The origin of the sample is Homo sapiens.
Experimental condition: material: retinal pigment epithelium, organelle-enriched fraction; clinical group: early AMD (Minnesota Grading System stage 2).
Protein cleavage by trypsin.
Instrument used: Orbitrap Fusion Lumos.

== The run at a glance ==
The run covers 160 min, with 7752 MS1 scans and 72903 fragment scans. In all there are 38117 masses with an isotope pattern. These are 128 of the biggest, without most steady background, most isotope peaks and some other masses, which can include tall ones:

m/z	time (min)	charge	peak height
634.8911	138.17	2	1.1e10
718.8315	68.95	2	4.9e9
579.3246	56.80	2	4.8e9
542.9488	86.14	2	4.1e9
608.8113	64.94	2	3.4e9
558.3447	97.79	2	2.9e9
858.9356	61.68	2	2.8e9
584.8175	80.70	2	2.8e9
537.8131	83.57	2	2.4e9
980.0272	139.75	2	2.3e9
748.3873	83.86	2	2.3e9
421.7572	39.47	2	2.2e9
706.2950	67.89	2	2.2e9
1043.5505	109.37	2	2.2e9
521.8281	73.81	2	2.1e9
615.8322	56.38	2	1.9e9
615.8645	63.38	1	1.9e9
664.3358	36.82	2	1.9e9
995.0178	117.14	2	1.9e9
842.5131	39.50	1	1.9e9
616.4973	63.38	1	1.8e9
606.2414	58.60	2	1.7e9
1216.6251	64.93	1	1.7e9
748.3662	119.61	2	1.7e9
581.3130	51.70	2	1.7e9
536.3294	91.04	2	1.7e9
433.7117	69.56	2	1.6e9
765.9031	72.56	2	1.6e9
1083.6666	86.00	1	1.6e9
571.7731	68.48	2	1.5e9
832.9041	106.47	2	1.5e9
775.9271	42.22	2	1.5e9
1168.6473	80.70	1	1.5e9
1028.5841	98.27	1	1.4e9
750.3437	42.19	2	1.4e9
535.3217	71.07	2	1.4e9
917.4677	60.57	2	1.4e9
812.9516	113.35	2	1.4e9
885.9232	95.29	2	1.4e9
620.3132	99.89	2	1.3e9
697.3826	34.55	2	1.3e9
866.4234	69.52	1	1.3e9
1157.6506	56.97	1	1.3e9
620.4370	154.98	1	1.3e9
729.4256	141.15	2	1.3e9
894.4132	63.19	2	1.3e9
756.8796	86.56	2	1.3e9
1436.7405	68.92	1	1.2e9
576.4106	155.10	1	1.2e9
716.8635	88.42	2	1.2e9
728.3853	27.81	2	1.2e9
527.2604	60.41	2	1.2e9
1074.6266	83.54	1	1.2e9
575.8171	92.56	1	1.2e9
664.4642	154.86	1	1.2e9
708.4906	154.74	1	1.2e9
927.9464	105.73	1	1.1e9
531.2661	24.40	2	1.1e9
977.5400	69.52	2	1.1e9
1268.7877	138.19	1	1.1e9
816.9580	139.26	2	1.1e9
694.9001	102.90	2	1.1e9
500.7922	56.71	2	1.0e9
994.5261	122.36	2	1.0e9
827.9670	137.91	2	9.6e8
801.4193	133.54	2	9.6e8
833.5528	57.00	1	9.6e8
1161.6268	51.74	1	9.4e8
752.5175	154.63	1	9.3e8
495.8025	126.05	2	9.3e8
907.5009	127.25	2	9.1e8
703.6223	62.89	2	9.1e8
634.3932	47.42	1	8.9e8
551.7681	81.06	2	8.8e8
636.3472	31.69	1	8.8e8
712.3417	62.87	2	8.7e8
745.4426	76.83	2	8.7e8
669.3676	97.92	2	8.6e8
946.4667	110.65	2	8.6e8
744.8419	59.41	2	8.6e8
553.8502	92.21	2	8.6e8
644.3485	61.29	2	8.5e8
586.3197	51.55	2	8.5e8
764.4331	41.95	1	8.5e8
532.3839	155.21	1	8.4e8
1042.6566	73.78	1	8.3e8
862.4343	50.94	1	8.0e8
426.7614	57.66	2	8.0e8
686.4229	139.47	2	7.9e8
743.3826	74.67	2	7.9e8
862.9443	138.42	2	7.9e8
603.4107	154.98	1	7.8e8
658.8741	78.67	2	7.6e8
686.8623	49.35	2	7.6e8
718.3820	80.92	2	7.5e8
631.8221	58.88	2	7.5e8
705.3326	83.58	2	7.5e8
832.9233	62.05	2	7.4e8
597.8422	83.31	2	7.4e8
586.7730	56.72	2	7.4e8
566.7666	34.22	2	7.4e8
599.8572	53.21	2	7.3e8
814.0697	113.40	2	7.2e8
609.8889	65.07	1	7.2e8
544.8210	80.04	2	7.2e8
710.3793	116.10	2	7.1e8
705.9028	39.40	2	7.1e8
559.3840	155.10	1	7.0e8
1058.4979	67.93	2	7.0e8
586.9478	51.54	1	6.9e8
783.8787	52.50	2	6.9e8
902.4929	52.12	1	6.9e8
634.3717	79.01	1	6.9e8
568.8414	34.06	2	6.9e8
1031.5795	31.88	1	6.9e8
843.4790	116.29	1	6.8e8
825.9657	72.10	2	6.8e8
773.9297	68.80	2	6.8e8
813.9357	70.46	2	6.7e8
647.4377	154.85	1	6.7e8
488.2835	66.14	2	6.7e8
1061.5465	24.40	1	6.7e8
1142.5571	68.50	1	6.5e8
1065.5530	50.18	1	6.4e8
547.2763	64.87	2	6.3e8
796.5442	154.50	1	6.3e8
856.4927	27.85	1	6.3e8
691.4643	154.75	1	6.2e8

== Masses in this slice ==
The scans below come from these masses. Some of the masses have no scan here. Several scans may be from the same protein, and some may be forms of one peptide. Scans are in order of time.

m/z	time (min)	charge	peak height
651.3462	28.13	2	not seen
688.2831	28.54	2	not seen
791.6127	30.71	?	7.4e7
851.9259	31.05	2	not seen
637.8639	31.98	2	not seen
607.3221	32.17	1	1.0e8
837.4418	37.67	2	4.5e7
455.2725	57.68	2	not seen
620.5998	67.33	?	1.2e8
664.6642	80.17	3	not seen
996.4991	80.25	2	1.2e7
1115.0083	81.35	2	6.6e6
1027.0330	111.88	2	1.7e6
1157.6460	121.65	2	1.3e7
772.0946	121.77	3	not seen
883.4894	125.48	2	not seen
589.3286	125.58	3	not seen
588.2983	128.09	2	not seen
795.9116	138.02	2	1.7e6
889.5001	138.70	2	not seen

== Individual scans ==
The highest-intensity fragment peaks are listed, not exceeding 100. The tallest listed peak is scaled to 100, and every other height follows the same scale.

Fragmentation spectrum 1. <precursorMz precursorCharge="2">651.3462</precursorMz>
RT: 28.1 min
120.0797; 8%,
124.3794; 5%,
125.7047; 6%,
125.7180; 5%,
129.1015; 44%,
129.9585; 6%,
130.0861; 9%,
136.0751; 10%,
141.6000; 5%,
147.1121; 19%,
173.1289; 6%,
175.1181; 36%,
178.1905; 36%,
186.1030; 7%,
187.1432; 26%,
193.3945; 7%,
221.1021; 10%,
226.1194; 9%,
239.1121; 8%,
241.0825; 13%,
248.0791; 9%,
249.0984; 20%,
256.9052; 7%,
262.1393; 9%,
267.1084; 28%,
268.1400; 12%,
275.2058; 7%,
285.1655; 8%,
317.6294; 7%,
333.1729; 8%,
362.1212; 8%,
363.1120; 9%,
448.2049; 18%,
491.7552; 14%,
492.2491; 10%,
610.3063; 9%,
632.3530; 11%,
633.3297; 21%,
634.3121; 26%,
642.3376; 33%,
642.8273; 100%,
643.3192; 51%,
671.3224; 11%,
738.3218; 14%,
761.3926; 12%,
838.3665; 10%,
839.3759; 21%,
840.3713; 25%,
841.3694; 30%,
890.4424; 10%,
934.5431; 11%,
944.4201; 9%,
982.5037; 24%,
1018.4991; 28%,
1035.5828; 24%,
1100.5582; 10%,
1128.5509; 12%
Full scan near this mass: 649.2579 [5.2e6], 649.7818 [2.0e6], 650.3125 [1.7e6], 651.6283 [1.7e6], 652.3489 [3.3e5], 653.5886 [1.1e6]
Ranked matches: {"EHTNLMSTLKK": "strong"}
Source protein: Clusterin-like protein 1 (CLUL1, Q15846)
Fragment assignments:
* 129.1015 = y1-H2O
* 130.0861 = y1-NH3
* 147.1121 = y1
* 239.1121 = a2
* 249.0984 = b2-H2O
* 267.1084 = b2
* 275.2058 = y2
* 642.3376 = precursor-H2O^2
* 642.8273 = precursor-NH3^2
* 934.5431 = y8
* 1035.5828 = y9

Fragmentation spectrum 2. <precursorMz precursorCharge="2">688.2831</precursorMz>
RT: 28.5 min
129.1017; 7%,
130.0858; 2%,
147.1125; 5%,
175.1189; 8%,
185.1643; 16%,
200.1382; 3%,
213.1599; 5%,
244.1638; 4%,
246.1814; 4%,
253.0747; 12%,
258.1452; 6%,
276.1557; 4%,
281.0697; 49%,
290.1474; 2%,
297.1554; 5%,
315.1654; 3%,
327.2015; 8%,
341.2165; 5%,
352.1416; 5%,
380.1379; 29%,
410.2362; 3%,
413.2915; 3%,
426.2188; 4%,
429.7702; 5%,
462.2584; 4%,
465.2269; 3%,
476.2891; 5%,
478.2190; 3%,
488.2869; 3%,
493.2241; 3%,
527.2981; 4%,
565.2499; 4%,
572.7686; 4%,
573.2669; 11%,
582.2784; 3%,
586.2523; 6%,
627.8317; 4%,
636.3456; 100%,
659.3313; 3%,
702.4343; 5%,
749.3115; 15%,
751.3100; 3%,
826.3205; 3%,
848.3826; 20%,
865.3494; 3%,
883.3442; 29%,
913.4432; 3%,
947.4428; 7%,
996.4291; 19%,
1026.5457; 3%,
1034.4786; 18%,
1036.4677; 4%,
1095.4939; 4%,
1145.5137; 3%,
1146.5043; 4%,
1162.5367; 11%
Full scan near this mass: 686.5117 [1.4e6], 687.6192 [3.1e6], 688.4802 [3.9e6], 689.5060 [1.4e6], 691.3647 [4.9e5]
Ranked matches: {"C[+39.9949]HVIGTC[+57.0215]SSDEK": "moderate"}
Source protein: Prostaglandin reductase 3 (PTGR3, Q8N4Q0), if the peptide is right
Fragment assignments:
* 129.1017 = y1-H2O
* 130.0858 = y1-NH3
* 147.1125 = y1
* 253.0747 = a2
* 258.1452 = y2-H2O
* 276.1557 = y2
* 281.0697 = b2
* 352.1416 = a3
* 380.1379 = b3
* 465.2269 = a4
* 478.2190 = y4
* 493.2241 = b4
* 565.2499 = y5
* 826.3205 = y7
* 883.3442 = y8
* 996.4291 = y9
* 1095.4939 = y10

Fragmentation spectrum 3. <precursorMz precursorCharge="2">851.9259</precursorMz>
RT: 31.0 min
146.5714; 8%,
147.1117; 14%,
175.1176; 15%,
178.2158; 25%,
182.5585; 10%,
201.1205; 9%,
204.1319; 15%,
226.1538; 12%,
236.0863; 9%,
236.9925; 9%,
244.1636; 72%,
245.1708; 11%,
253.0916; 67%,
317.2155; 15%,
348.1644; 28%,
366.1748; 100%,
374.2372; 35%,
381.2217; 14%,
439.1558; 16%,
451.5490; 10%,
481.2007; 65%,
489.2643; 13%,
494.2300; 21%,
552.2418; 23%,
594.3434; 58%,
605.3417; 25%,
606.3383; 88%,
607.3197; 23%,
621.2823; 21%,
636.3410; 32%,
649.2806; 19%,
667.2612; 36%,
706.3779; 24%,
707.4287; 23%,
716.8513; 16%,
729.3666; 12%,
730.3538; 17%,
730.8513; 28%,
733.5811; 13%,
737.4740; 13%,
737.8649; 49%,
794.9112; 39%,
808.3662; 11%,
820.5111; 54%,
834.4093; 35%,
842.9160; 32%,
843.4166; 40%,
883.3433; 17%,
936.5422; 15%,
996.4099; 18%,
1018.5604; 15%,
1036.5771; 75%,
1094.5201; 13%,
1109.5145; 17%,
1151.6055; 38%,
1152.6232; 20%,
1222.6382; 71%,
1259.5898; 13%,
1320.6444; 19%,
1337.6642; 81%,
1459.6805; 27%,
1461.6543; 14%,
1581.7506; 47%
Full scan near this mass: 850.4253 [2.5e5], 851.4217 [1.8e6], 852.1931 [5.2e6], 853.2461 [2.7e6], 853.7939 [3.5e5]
Ranked matches: {"DLHDAN[+0.9840]TDLIGRHPK": "very strong"}
Source protein: Monocarboxylate transporter 1 (SLC16A1, P53985)
Fragment assignments:
* 147.1117 = y1
* 201.1205 = a2
* 226.1538 = y2-H2O
* 244.1636 = y2
* 253.0916 = HD internal
* 348.1644 = b3-H2O
* 366.1748 = b3
* 381.2217 = y3
* 439.1558 = HDAN[+0.9840] internal
* 481.2007 = b4
* 552.2418 = b5
* 594.3434 = y5
* 667.2612 = b6
* 707.4287 = y6
* 729.3666 = y13-NH3^2
* 730.3538 = b13^2
* 730.8513 = b13^2 isotope
* 737.8649 = y13^2
* 820.5111 = y7
* 842.9160 = precursor-H2O^2
* 843.4166 = precursor-NH3^2
* 883.3433 = b8
* 996.4099 = b9
* 1018.5604 = y9-H2O
* 1036.5771 = y9
* 1109.5145 = b10
* 1151.6055 = y10
* 1222.6382 = y11
* 1320.6444 = y12-NH3
* 1337.6642 = y12
* 1459.6805 = b13

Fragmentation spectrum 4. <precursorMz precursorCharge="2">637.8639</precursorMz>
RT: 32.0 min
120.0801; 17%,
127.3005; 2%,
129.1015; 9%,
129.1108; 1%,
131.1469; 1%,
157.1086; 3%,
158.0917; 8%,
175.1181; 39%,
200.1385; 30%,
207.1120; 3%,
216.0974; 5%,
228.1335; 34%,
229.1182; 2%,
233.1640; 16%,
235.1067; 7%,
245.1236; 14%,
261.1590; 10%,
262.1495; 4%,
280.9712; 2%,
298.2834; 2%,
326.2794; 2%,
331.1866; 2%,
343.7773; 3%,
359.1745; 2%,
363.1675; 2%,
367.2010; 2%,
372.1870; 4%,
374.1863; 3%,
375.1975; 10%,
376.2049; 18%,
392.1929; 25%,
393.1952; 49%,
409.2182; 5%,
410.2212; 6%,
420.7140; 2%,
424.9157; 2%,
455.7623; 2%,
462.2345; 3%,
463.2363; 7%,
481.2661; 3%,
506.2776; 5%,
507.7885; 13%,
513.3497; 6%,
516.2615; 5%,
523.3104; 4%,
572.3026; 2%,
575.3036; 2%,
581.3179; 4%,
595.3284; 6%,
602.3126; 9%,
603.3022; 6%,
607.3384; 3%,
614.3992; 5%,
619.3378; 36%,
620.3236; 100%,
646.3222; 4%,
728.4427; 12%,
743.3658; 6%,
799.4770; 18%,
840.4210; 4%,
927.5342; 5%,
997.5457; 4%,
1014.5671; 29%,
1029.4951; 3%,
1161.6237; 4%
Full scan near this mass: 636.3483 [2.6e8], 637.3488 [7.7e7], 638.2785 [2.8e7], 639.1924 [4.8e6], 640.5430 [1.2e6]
Ranked matches: {"IFSQANTPLKR": "very strong"}
Source protein: Long-chain-fatty-acid--CoA ligase 6 (ACSL6, Q9UKU0)
Fragment assignments:
* 120.0801 = immonium F
* 157.1086 = y1-H2O
* 158.0917 = y1-NH3
* 175.1181 = y1
* 233.1640 = a2
* 261.1590 = b2
* 363.1675 = FSQ internal
* 455.7623 = y8-NH3^2
* 507.7885 = y9^2
* 513.3497 = y4
* 581.3179 = y10^2
* 614.3992 = y5
* 728.4427 = y6
* 799.4770 = y7
* 927.5342 = y8
* 997.5457 = y9-NH3
* 1014.5671 = y9
* 1161.6237 = y10

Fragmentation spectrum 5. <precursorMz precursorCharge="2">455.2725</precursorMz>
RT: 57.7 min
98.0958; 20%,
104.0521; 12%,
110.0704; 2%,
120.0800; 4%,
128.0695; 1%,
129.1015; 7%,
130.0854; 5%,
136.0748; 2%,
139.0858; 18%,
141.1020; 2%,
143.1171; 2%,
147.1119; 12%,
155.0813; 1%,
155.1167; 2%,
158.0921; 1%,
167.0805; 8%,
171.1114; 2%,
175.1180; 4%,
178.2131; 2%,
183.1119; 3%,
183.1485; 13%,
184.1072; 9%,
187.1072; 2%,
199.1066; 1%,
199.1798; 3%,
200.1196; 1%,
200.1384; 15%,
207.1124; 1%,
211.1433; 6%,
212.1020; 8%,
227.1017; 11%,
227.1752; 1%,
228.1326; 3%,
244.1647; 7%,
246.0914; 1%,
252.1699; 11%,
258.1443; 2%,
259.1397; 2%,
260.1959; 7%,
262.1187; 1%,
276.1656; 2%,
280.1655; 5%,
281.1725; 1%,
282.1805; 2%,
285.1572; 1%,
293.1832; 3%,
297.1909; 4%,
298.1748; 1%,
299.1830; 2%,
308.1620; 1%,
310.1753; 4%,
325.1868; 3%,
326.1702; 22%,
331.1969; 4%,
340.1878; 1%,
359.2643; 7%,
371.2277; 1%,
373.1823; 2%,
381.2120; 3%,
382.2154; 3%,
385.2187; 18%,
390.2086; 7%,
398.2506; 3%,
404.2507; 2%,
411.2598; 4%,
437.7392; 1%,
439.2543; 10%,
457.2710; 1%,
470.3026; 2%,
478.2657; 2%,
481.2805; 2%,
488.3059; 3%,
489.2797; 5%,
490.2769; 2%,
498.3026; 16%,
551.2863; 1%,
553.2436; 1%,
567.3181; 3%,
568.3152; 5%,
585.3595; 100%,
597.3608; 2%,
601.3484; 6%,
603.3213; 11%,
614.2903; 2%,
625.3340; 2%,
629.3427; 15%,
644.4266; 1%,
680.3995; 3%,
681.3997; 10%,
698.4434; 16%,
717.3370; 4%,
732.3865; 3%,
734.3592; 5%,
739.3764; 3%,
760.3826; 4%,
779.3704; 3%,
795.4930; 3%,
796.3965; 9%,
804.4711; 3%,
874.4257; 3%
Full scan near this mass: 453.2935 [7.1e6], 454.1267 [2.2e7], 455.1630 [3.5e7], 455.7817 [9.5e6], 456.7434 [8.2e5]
Ranked matches: {"KTLEKYK": "weak"}
Source protein: Testicular spindle-associated protein SHCBP1L (SHCBP1L, Q9BZQ2), if the peptide is right
Fragment assignments:
* 129.1015 = y1-H2O
* 130.0854 = y1-NH3
* 136.0748 = immonium Y
* 147.1119 = y1
* 228.1326 = b4-NH3^2
* 310.1753 = y2
* 382.2154 = b6^2
* 567.3181 = y4
* 680.3995 = y5

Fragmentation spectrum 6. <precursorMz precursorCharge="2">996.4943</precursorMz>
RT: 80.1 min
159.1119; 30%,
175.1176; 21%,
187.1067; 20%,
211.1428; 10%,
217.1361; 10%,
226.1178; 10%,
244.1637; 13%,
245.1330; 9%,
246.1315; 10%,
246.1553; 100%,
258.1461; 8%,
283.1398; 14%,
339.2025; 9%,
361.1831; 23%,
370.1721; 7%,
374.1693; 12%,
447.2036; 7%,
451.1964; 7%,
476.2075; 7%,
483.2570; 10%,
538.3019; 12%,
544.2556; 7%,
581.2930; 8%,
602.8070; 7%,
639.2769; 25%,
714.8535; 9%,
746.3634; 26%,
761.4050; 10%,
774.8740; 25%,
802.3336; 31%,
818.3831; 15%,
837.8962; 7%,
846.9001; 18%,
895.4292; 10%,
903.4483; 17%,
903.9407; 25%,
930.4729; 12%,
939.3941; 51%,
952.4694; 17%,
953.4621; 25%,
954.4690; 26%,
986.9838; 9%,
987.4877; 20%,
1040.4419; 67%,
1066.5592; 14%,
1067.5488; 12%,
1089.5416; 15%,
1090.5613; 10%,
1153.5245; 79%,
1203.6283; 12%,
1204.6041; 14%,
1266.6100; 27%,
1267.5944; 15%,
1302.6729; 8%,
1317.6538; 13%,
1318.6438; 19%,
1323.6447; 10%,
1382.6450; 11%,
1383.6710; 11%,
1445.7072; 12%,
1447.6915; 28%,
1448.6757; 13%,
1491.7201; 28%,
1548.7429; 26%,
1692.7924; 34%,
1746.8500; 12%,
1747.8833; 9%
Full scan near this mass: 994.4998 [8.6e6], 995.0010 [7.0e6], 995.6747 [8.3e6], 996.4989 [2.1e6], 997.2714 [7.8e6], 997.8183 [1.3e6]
Ranked matches: {"SVIGSGPQLLTHYYDDAR": "very strong"}
Source protein: Long-chain-fatty-acid--CoA ligase 6 (ACSL6, Q9UKU0)
Fragment assignments:
* 159.1119 = a2
* 175.1176 = y1
* 187.1067 = b2
* 226.1178 = PQ internal
* 246.1553 = y2
* 258.1461 = IGS internal
* 283.1398 = GPQ internal
* 339.2025 = b4-H2O
* 361.1831 = y3
* 370.1721 = SGPQ internal
* 476.2075 = y4
* 483.2570 = b6-H2O
* 639.2769 = y5
* 746.3634 = y12^2
* 774.8740 = y13^2
* 802.3336 = y6
* 818.3831 = y14^2
* 837.8962 = y15-H2O^2
* 846.9001 = y15^2
* 903.4483 = y16^2
* 939.3941 = y7
* 987.4877 = precursor-H2O^2
* 1040.4419 = y8
* 1153.5245 = y9
* 1266.6100 = y10
* 1491.7201 = y12
* 1548.7429 = y13
* 1692.7924 = y15

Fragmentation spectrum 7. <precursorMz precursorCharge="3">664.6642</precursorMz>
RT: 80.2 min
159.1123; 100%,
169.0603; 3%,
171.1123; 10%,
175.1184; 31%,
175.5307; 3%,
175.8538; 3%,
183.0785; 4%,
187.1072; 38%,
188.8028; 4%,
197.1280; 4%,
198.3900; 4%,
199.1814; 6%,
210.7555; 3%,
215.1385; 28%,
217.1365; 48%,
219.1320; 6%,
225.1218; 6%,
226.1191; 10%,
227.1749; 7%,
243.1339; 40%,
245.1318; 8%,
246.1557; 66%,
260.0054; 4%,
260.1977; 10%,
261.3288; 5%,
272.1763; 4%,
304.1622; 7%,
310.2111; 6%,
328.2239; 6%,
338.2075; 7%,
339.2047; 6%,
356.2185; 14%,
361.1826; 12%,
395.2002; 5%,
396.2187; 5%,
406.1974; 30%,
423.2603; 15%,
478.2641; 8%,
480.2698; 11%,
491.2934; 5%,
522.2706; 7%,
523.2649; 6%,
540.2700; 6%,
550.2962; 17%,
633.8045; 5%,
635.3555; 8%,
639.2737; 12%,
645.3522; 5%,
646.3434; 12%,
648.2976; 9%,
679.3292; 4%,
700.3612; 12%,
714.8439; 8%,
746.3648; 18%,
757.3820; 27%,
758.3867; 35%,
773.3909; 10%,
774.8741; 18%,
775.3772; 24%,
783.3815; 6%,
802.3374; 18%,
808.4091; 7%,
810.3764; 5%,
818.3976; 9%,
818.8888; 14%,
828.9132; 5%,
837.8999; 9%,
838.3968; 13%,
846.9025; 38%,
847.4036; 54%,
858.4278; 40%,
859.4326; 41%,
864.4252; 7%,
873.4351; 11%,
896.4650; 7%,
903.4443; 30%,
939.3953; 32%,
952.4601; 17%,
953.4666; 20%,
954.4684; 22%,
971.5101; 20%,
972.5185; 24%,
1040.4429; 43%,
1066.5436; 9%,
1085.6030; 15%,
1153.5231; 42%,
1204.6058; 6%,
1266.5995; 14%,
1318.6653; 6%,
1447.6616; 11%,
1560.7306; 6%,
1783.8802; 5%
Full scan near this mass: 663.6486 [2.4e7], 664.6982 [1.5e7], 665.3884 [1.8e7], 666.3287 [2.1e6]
Same neutral mass as scan 6, at another charge and at about the same time. The peaks in common include scan 6's y8, y9, y10, y12^2, y13^2, y14^2, y15^2 and y16^2.
Ranked matches: {"SVIGSGPQLLTHYYDDAR": "very strong"}
Source protein: Long-chain-fatty-acid--CoA ligase 6 (ACSL6, Q9UKU0)
Fragment assignments:
* 159.1123 = a2
* 175.1184 = y1
* 187.1072 = b2
* 246.1557 = y2
* 310.2111 = LLT-H2O internal
* 328.2239 = LLT internal
* 339.2047 = b4-H2O
* 361.1826 = y3
* 633.8045 = y10^2
* 639.2737 = y5
* 746.3648 = y12^2
* 774.8741 = y13^2
* 775.3772 = y13^2 isotope
* 802.3374 = y6
* 818.3976 = y14^2
* 837.8999 = y15-H2O^2
* 838.3968 = y15-NH3^2
* 846.9025 = y15^2
* 847.4036 = y15^2 isotope
* 903.4443 = y16^2
* 939.3953 = y7
* 1040.4429 = y8
* 1153.5231 = y9
* 1266.5995 = y10
Probably co-isolated: ELLLTGPGLEER, 2+, precursor 663.87. Ions: b2 243.1339, y2 304.1622, b3 356.2185, y6 700.3612, y7 757.3820, y8 858.4278, y9 971.5101

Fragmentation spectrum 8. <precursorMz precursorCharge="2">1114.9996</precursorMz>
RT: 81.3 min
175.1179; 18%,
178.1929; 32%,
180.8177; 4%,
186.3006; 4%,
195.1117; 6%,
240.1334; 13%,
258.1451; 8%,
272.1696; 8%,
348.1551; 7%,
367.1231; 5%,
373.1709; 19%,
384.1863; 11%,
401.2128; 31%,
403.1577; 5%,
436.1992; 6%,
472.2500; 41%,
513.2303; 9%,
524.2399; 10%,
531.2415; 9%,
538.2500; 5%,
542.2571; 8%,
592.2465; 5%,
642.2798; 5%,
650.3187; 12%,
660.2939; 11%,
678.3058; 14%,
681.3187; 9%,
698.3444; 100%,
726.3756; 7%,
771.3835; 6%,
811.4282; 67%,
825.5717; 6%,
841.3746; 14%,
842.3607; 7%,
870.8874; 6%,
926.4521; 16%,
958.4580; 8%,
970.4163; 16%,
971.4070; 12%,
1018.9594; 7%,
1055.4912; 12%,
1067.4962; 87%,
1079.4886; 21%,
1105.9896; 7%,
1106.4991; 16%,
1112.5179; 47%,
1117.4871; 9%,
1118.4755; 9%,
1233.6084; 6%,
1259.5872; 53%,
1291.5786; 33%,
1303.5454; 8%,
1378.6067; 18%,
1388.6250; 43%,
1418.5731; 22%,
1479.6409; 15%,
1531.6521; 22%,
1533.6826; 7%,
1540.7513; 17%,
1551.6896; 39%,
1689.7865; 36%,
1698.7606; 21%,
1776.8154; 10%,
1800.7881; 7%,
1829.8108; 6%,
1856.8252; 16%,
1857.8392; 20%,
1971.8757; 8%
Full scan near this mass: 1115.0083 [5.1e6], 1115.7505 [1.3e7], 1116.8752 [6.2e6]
Ranked matches: {"KEDGTFYEFGEDIPEAPER": "very strong"}
Source protein: Asparagine--tRNA ligase, cytoplasmic (NARS1, O43776)
Fragment assignments:
* 175.1179 = y1
* 240.1334 = b2-H2O
* 258.1451 = b2
* 373.1709 = b3
* 384.1863 = y3-NH3
* 401.2128 = y3
* 472.2500 = y4
* 513.2303 = b5-H2O
* 531.2415 = b5
* 660.2939 = b6-H2O
* 678.3058 = b6
* 681.3187 = y6-NH3
* 698.3444 = y6
* 811.4282 = y7
* 841.3746 = b7
* 926.4521 = y8
* 970.4163 = b8
* 1055.4912 = y9
* 1105.9896 = precursor-H2O^2
* 1106.4991 = precursor-H2O^2 isotope
* 1112.5179 = y10
* 1117.4871 = b9
* 1259.5872 = y11
* 1303.5454 = b11
* 1388.6250 = y12
* 1418.5731 = b12
* 1531.6521 = b13
* 1533.6826 = y13-H2O
* 1551.6896 = y13
* 1698.7606 = y14
* 1856.8252 = y16
* 1857.8392 = y16 isotope
* 1971.8757 = y17

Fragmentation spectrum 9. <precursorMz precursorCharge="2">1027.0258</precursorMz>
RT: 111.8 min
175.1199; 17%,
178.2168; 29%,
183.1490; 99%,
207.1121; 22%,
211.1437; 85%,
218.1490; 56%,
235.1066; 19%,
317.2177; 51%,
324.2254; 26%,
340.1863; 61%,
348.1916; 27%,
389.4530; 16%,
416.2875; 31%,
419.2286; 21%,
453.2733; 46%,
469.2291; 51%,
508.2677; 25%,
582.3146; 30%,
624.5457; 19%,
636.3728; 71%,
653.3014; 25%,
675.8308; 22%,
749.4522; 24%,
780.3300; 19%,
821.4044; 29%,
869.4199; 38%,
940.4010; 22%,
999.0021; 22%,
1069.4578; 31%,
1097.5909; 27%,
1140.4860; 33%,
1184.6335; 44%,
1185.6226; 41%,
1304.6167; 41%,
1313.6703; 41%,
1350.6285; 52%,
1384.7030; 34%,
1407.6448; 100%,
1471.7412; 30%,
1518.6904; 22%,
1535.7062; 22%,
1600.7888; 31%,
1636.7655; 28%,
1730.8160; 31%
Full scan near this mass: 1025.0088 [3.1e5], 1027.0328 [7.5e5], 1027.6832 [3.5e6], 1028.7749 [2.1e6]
Ranked matches: {"IPLEESAESSNFIGYVVAK": "very strong"}
Source protein: Clusterin-like protein 1 (CLUL1, Q15846)
Fragment assignments:
* 183.1490 = a2
* 211.1437 = b2
* 218.1490 = y2
* 317.2177 = y3
* 324.2254 = b3
* 340.1863 = PLE internal
* 416.2875 = y4
* 419.2286 = GYVV internal
* 453.2733 = b4
* 469.2291 = PLEE internal
* 582.3146 = b5
* 636.3728 = y6
* 749.4522 = y7
* 869.4199 = b8
* 1097.5909 = y10
* 1140.4860 = b11-NH3
* 1184.6335 = y11
* 1304.6167 = b12
* 1313.6703 = y12
* 1384.7030 = y13
* 1471.7412 = y14
* 1600.7888 = y15

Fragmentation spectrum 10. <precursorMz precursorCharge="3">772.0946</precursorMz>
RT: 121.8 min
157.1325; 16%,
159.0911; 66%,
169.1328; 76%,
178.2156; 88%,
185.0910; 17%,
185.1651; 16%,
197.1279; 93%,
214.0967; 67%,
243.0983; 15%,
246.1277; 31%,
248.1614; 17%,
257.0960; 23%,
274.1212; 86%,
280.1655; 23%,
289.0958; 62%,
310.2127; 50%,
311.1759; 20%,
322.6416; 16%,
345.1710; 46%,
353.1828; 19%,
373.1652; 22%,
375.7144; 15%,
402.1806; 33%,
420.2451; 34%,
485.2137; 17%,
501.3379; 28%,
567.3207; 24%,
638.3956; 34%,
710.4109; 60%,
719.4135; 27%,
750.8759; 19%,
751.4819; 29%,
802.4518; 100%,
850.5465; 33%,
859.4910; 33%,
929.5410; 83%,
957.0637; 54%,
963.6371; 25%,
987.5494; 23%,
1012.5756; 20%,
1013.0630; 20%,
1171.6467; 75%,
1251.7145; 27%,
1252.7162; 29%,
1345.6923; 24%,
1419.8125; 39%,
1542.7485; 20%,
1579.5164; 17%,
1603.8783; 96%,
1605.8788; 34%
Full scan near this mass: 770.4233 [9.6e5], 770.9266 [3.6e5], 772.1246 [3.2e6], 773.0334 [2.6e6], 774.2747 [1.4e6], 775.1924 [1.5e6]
Ranked matches: {"LC[+57.0215]QPVLPSPAC[+57.0215]QLVLHQILK": "very strong"}
Source protein: Melanocyte protein PMEL (PMEL, P40967)
Fragment assignments:
* 246.1277 = a2
* 274.1212 = b2
* 310.2127 = PVL internal
* 353.1828 = PSPA internal
* 402.1806 = b3
* 485.2137 = C[+57.0215]QPV internal
* 501.3379 = y4
* 638.3956 = y5
* 710.4109 = y12^2
* 751.4819 = y6
* 802.4518 = y14^2
* 850.5465 = y7
* 957.0637 = y17^2
* 963.6371 = y8
* 1012.5756 = y18-NH3^2
* 1251.7145 = y10
* 1252.7162 = y10 isotope
* 1419.8125 = y12
* 1603.8783 = y14

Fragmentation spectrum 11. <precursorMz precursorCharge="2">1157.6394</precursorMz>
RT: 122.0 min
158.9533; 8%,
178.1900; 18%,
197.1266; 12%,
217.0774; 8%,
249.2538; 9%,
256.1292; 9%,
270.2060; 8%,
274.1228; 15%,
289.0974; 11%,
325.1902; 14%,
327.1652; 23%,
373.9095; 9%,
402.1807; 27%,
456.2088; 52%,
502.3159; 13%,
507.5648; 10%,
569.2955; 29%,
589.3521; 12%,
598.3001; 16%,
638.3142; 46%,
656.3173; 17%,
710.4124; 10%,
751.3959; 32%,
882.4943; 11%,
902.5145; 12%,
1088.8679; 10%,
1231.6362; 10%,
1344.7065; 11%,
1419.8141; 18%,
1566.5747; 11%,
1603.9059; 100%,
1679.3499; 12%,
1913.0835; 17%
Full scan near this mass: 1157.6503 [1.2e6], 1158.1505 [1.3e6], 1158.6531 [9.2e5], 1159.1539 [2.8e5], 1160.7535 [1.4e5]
Same neutral mass as scan 10, in a different charge state and at about the same time. Recurring here: that scan's b2, b3, y12, y12^2 and y14.
Ranked matches: {"LC[+57.0215]QPVLPSPAC[+57.0215]QLVLHQILK": "strong"}
Source protein: Melanocyte protein PMEL (PMEL, P40967)
Fragment assignments:
* 256.1292 = SPA internal
* 274.1228 = b2
* 402.1807 = b3
* 598.3001 = b5
* 710.4124 = y12^2
* 1419.8141 = y12
* 1603.9059 = y14
* 1913.0835 = y17

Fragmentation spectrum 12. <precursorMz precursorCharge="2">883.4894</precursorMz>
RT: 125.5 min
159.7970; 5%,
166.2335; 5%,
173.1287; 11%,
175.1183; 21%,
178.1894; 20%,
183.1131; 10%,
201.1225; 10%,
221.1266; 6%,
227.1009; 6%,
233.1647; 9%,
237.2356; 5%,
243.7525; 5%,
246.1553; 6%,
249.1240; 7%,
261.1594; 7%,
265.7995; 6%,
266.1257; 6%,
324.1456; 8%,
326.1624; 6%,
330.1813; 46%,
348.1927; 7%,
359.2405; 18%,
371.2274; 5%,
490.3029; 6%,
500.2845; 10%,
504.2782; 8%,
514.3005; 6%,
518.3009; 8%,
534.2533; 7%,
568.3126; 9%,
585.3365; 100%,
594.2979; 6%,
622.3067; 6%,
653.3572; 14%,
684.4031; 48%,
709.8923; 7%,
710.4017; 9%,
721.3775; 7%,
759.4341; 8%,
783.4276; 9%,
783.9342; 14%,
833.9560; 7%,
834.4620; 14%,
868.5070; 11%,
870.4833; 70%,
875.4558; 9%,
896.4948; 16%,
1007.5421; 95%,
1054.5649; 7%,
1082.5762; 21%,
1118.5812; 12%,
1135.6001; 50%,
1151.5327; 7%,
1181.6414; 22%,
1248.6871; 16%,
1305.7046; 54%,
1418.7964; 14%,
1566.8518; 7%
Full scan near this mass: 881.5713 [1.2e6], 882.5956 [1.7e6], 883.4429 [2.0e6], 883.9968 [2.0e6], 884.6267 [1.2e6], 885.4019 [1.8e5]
Ranked matches: {"VTFLGLQHWVPELAR": "very strong"}
Source protein: Lactadherin (MFGE8, Q08431)
Fragment assignments:
* 173.1287 = a2
* 175.1183 = y1
* 183.1131 = b2-H2O
* 201.1225 = b2
* 221.1266 = TF-CO internal
* 227.1009 = PE internal
* 233.1647 = FL-CO internal
* 246.1553 = y2
* 249.1240 = TF internal
* 261.1594 = FL internal
* 266.1257 = QH internal
* 324.1456 = HW internal
* 330.1813 = b3-H2O
* 348.1927 = b3
* 359.2405 = y3
* 490.3029 = a5
* 500.2845 = b5-H2O
* 504.2782 = y8^2
* 518.3009 = b5
* 568.3126 = y9^2
* 585.3365 = y5
* 653.3572 = y11^2
* 684.4031 = y6
* 709.8923 = y12^2
* 759.4341 = b7
* 783.4276 = y13^2
* 783.9342 = y13^2 isotope
* 833.9560 = y14^2
* 834.4620 = y14^2 isotope
* 868.5070 = a8
* 870.4833 = y7
* 896.4948 = b8
* 1007.5421 = y8
* 1082.5762 = b9
* 1118.5812 = y9-NH3
* 1135.6001 = y9
* 1181.6414 = b10
* 1248.6871 = y10
* 1305.7046 = y11
* 1418.7964 = y12

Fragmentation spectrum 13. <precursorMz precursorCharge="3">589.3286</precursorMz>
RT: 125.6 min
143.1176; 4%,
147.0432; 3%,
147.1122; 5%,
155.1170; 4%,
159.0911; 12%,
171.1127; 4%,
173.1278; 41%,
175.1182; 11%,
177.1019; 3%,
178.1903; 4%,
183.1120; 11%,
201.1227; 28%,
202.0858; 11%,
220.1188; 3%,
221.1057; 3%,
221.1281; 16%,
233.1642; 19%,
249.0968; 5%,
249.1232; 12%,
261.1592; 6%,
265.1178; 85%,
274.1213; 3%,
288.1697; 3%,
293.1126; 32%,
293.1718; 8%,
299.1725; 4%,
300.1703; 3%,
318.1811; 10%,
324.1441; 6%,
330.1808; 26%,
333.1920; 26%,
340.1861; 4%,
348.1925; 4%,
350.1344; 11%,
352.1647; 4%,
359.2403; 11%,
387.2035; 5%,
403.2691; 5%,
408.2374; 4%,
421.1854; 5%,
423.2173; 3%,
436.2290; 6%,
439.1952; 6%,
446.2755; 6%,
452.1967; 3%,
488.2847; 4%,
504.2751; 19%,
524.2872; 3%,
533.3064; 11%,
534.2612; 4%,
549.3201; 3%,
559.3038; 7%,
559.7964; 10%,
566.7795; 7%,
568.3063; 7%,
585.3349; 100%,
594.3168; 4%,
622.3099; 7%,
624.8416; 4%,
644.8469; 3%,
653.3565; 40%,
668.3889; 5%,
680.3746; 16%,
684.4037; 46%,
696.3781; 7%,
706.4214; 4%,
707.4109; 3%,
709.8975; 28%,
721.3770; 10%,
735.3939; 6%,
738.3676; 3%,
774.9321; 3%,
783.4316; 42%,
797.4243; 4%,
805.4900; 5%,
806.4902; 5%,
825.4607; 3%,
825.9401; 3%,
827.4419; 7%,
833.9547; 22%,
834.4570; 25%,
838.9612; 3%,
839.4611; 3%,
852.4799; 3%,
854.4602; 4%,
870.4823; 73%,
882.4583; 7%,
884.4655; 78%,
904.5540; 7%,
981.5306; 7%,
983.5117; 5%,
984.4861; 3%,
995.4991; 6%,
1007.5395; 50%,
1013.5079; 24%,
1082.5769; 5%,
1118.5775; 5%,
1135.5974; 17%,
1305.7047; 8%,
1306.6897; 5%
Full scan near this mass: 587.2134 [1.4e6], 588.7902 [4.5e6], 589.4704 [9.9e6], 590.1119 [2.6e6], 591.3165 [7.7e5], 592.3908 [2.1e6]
Same neutral mass as scan 12, at another charge and at about the same time. Shared peaks include that scan's y8^2, y9, y9^2, y11, y11^2, y12^2, y13^2 and y14^2.
Ranked matches: {"VTFLGLQHWVPELAR": "very strong"}
Source protein: Lactadherin (MFGE8, Q08431)
Fragment assignments:
* 143.1176 = LG-CO internal
* 159.0911 = immonium W
* 171.1127 = LG internal
* 173.1278 = a2
* 175.1182 = y1
* 183.1120 = b2-H2O
* 201.1227 = b2
* 221.1281 = TF-CO internal
* 233.1642 = FL-CO internal
* 249.1232 = TF internal
* 261.1592 = FL internal
* 293.1718 = y5^2
* 299.1725 = GLQ internal
* 318.1811 = FLG internal
* 324.1441 = HW internal
* 330.1808 = b3-H2O
* 340.1861 = PEL internal
* 348.1925 = b3
* 359.2403 = y3
* 436.2290 = GLQH internal
* 488.2847 = y4
* 504.2751 = y8^2
* 559.3038 = y9-H2O^2
* 559.7964 = y9-NH3^2
* 568.3063 = y9^2
* 585.3349 = y5
* 624.8416 = y10^2
* 644.8469 = y11-NH3^2
* 653.3565 = y11^2
* 684.4037 = y6
* 709.8975 = y12^2
* 783.4316 = y13^2
* 833.9547 = y14^2
* 834.4570 = y14^2 isotope
* 852.4799 = y7-H2O
* 870.4823 = y7
* 1007.5395 = y8
* 1082.5769 = b9
* 1118.5775 = y9-NH3
* 1135.5974 = y9
* 1305.7047 = y11
Probably co-isolated: YEGFFSLWK, 2+, precursor 588.79. Ions: y1 147.1122, b2 293.1126, y2 333.1920, b3 350.1344, y3 446.2755, y4 533.3064, y5 680.3746, y6 827.4419, y7 884.4655, y8 1013.5079

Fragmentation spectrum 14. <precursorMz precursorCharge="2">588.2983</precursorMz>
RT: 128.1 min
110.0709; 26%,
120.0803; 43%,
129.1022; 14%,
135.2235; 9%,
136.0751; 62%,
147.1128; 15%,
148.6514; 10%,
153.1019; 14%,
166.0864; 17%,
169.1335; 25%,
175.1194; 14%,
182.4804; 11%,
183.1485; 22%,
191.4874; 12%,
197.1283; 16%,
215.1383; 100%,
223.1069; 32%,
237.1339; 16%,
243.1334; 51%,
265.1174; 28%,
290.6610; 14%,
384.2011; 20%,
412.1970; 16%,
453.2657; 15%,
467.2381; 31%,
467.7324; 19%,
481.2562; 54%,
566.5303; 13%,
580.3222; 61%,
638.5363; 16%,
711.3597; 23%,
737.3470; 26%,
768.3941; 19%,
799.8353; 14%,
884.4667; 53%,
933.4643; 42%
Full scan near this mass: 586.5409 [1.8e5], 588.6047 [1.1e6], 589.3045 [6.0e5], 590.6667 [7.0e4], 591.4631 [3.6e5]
Ranked matches: unidentified

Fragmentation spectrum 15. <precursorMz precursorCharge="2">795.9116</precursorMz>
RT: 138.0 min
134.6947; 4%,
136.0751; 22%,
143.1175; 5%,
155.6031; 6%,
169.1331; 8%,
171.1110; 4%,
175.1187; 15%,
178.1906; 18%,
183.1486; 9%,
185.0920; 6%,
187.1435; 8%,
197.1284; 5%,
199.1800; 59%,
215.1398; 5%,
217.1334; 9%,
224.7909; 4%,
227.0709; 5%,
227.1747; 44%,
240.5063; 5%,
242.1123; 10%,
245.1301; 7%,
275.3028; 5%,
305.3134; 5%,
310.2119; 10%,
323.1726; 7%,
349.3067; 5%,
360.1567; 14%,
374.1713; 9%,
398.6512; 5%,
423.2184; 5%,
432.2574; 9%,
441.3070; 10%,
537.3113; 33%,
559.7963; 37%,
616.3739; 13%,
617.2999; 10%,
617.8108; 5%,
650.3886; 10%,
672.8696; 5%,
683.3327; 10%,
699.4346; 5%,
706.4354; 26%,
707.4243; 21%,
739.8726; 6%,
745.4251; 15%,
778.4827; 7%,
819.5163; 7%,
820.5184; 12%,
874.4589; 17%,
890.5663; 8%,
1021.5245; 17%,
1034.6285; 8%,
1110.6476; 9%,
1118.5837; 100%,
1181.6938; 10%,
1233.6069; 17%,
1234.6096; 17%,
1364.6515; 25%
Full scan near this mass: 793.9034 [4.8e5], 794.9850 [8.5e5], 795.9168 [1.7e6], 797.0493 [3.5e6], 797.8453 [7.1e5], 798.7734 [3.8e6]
Ranked matches: {"ILMDPFEEALKER": "very strong"}
Source protein: Long-chain-fatty-acid--CoA ligase 6 (ACSL6, Q9UKU0)
Fragment assignments:
* 175.1187 = y1
* 199.1800 = a2
* 227.1747 = b2
* 245.1301 = LM internal
* 360.1567 = LMD internal
* 374.1713 = PFE internal
* 432.2574 = y3
* 559.7963 = y9^2
* 616.3739 = y5
* 617.2999 = y10^2
* 745.4251 = y6
* 874.4589 = y7
* 1021.5245 = y8
* 1118.5837 = y9
* 1233.6069 = y10
* 1234.6096 = y10 isotope
* 1364.6515 = y11

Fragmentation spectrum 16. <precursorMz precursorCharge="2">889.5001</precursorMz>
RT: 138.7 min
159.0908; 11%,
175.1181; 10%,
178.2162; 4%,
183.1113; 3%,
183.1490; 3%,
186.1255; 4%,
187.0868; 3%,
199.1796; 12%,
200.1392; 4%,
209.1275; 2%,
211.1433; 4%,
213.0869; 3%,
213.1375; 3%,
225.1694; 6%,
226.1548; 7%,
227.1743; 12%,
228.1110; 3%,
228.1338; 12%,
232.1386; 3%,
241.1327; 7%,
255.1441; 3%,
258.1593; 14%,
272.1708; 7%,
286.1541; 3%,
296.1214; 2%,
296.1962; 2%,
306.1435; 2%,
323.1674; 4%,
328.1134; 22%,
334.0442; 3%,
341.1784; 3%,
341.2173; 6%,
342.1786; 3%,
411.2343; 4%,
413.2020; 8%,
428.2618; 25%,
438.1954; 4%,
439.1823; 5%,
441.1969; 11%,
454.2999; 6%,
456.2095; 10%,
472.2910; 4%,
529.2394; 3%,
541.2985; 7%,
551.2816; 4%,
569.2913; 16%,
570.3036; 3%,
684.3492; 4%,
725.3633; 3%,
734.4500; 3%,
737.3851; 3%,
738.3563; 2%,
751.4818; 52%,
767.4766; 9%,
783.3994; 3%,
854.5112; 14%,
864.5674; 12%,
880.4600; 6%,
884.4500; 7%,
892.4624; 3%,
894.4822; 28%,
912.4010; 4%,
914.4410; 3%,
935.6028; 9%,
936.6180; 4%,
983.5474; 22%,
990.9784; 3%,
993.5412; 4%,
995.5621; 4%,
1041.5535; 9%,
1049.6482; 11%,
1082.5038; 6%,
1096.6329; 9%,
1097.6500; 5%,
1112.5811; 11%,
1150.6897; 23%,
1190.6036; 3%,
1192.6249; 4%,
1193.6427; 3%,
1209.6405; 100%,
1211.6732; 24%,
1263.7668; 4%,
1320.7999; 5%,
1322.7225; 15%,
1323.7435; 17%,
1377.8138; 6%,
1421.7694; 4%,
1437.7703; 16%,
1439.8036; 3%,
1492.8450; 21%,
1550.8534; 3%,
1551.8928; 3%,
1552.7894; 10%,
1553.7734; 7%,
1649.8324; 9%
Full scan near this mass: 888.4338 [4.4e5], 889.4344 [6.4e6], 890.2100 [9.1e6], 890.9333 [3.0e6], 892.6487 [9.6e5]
Ranked matches: {"WVDGGLTNALPILPVGR": "very strong"}
Source protein: Patatin-like phospholipase domain-containing protein 4 (PNPLA4, P41247)
Fragment assignments:
* 159.0908 = immonium W
* 175.1181 = y1
* 228.1338 = GGL internal
* 232.1386 = y2
* 258.1593 = a2
* 286.1541 = b2
* 411.2343 = y4-NH3
* 428.2618 = y4
* 734.4500 = y7-NH3
* 751.4818 = y7
* 864.5674 = y8
* 914.4410 = b9
* 935.6028 = y9
* 1049.6482 = y10
* 1150.6897 = y11
* 1263.7668 = y12
* 1320.7999 = y13
* 1377.8138 = y14
* 1492.8450 = y15
Probably co-isolated: KPDDLPAFPLFSAFGR, 2+, precursor 889.47. Ions: b2 226.1548, b3 341.1784, b4 456.2095, b5 569.2913, y6 684.3492, b7 737.3851, b8 884.4500, y8 894.4822, y9 1041.5535, y10 1112.5811, y11 1209.6405, y12 1322.7225, y15 1649.8324

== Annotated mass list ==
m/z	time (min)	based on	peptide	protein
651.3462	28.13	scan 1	EHTNLMSTLKK	CLUL1
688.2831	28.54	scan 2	C[+39.9949]HVIGTC[+57.0215]SSDEK (uncertain)	PTGR3, if the peptide is right
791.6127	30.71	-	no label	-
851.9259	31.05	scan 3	DLHDAN[+0.9840]TDLIGRHPK	SLC16A1
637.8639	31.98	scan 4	IFSQANTPLKR	ACSL6
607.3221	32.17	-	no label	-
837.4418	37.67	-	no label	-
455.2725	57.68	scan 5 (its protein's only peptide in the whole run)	KTLEKYK (uncertain)	SHCBP1L, if the peptide is right (rests on one peptide)
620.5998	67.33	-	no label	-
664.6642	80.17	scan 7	SVIGSGPQLLTHYYDDAR	ACSL6
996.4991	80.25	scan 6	SVIGSGPQLLTHYYDDAR	ACSL6
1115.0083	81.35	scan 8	KEDGTFYEFGEDIPEAPER	NARS1
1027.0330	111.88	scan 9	IPLEESAESSNFIGYVVAK	CLUL1
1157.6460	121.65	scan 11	LC[+57.0215]QPVLPSPAC[+57.0215]QLVLHQILK	PMEL
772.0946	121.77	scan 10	LC[+57.0215]QPVLPSPAC[+57.0215]QLVLHQILK	PMEL
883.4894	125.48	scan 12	VTFLGLQHWVPELAR	MFGE8
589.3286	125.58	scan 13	VTFLGLQHWVPELAR	MFGE8
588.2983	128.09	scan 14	no label	-
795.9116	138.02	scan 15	ILMDPFEEALKER	ACSL6
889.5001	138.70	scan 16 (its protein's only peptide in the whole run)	WVDGGLTNALPILPVGR	PNPLA4 (rests on one peptide)

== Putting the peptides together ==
- Scans 1 and 9: 2 peptides of Clusterin-like protein 1 (CLUL1, Q15846). These scans cover residues 69-79 and 436-454 of its 466 residues.
- Scans 4, 6, 7 and 15: 3 peptides of Long-chain-fatty-acid--CoA ligase 6 (ACSL6, Q9UKU0). These scans cover residues 73-90, 225-237 and 377-387 of its 697 residues.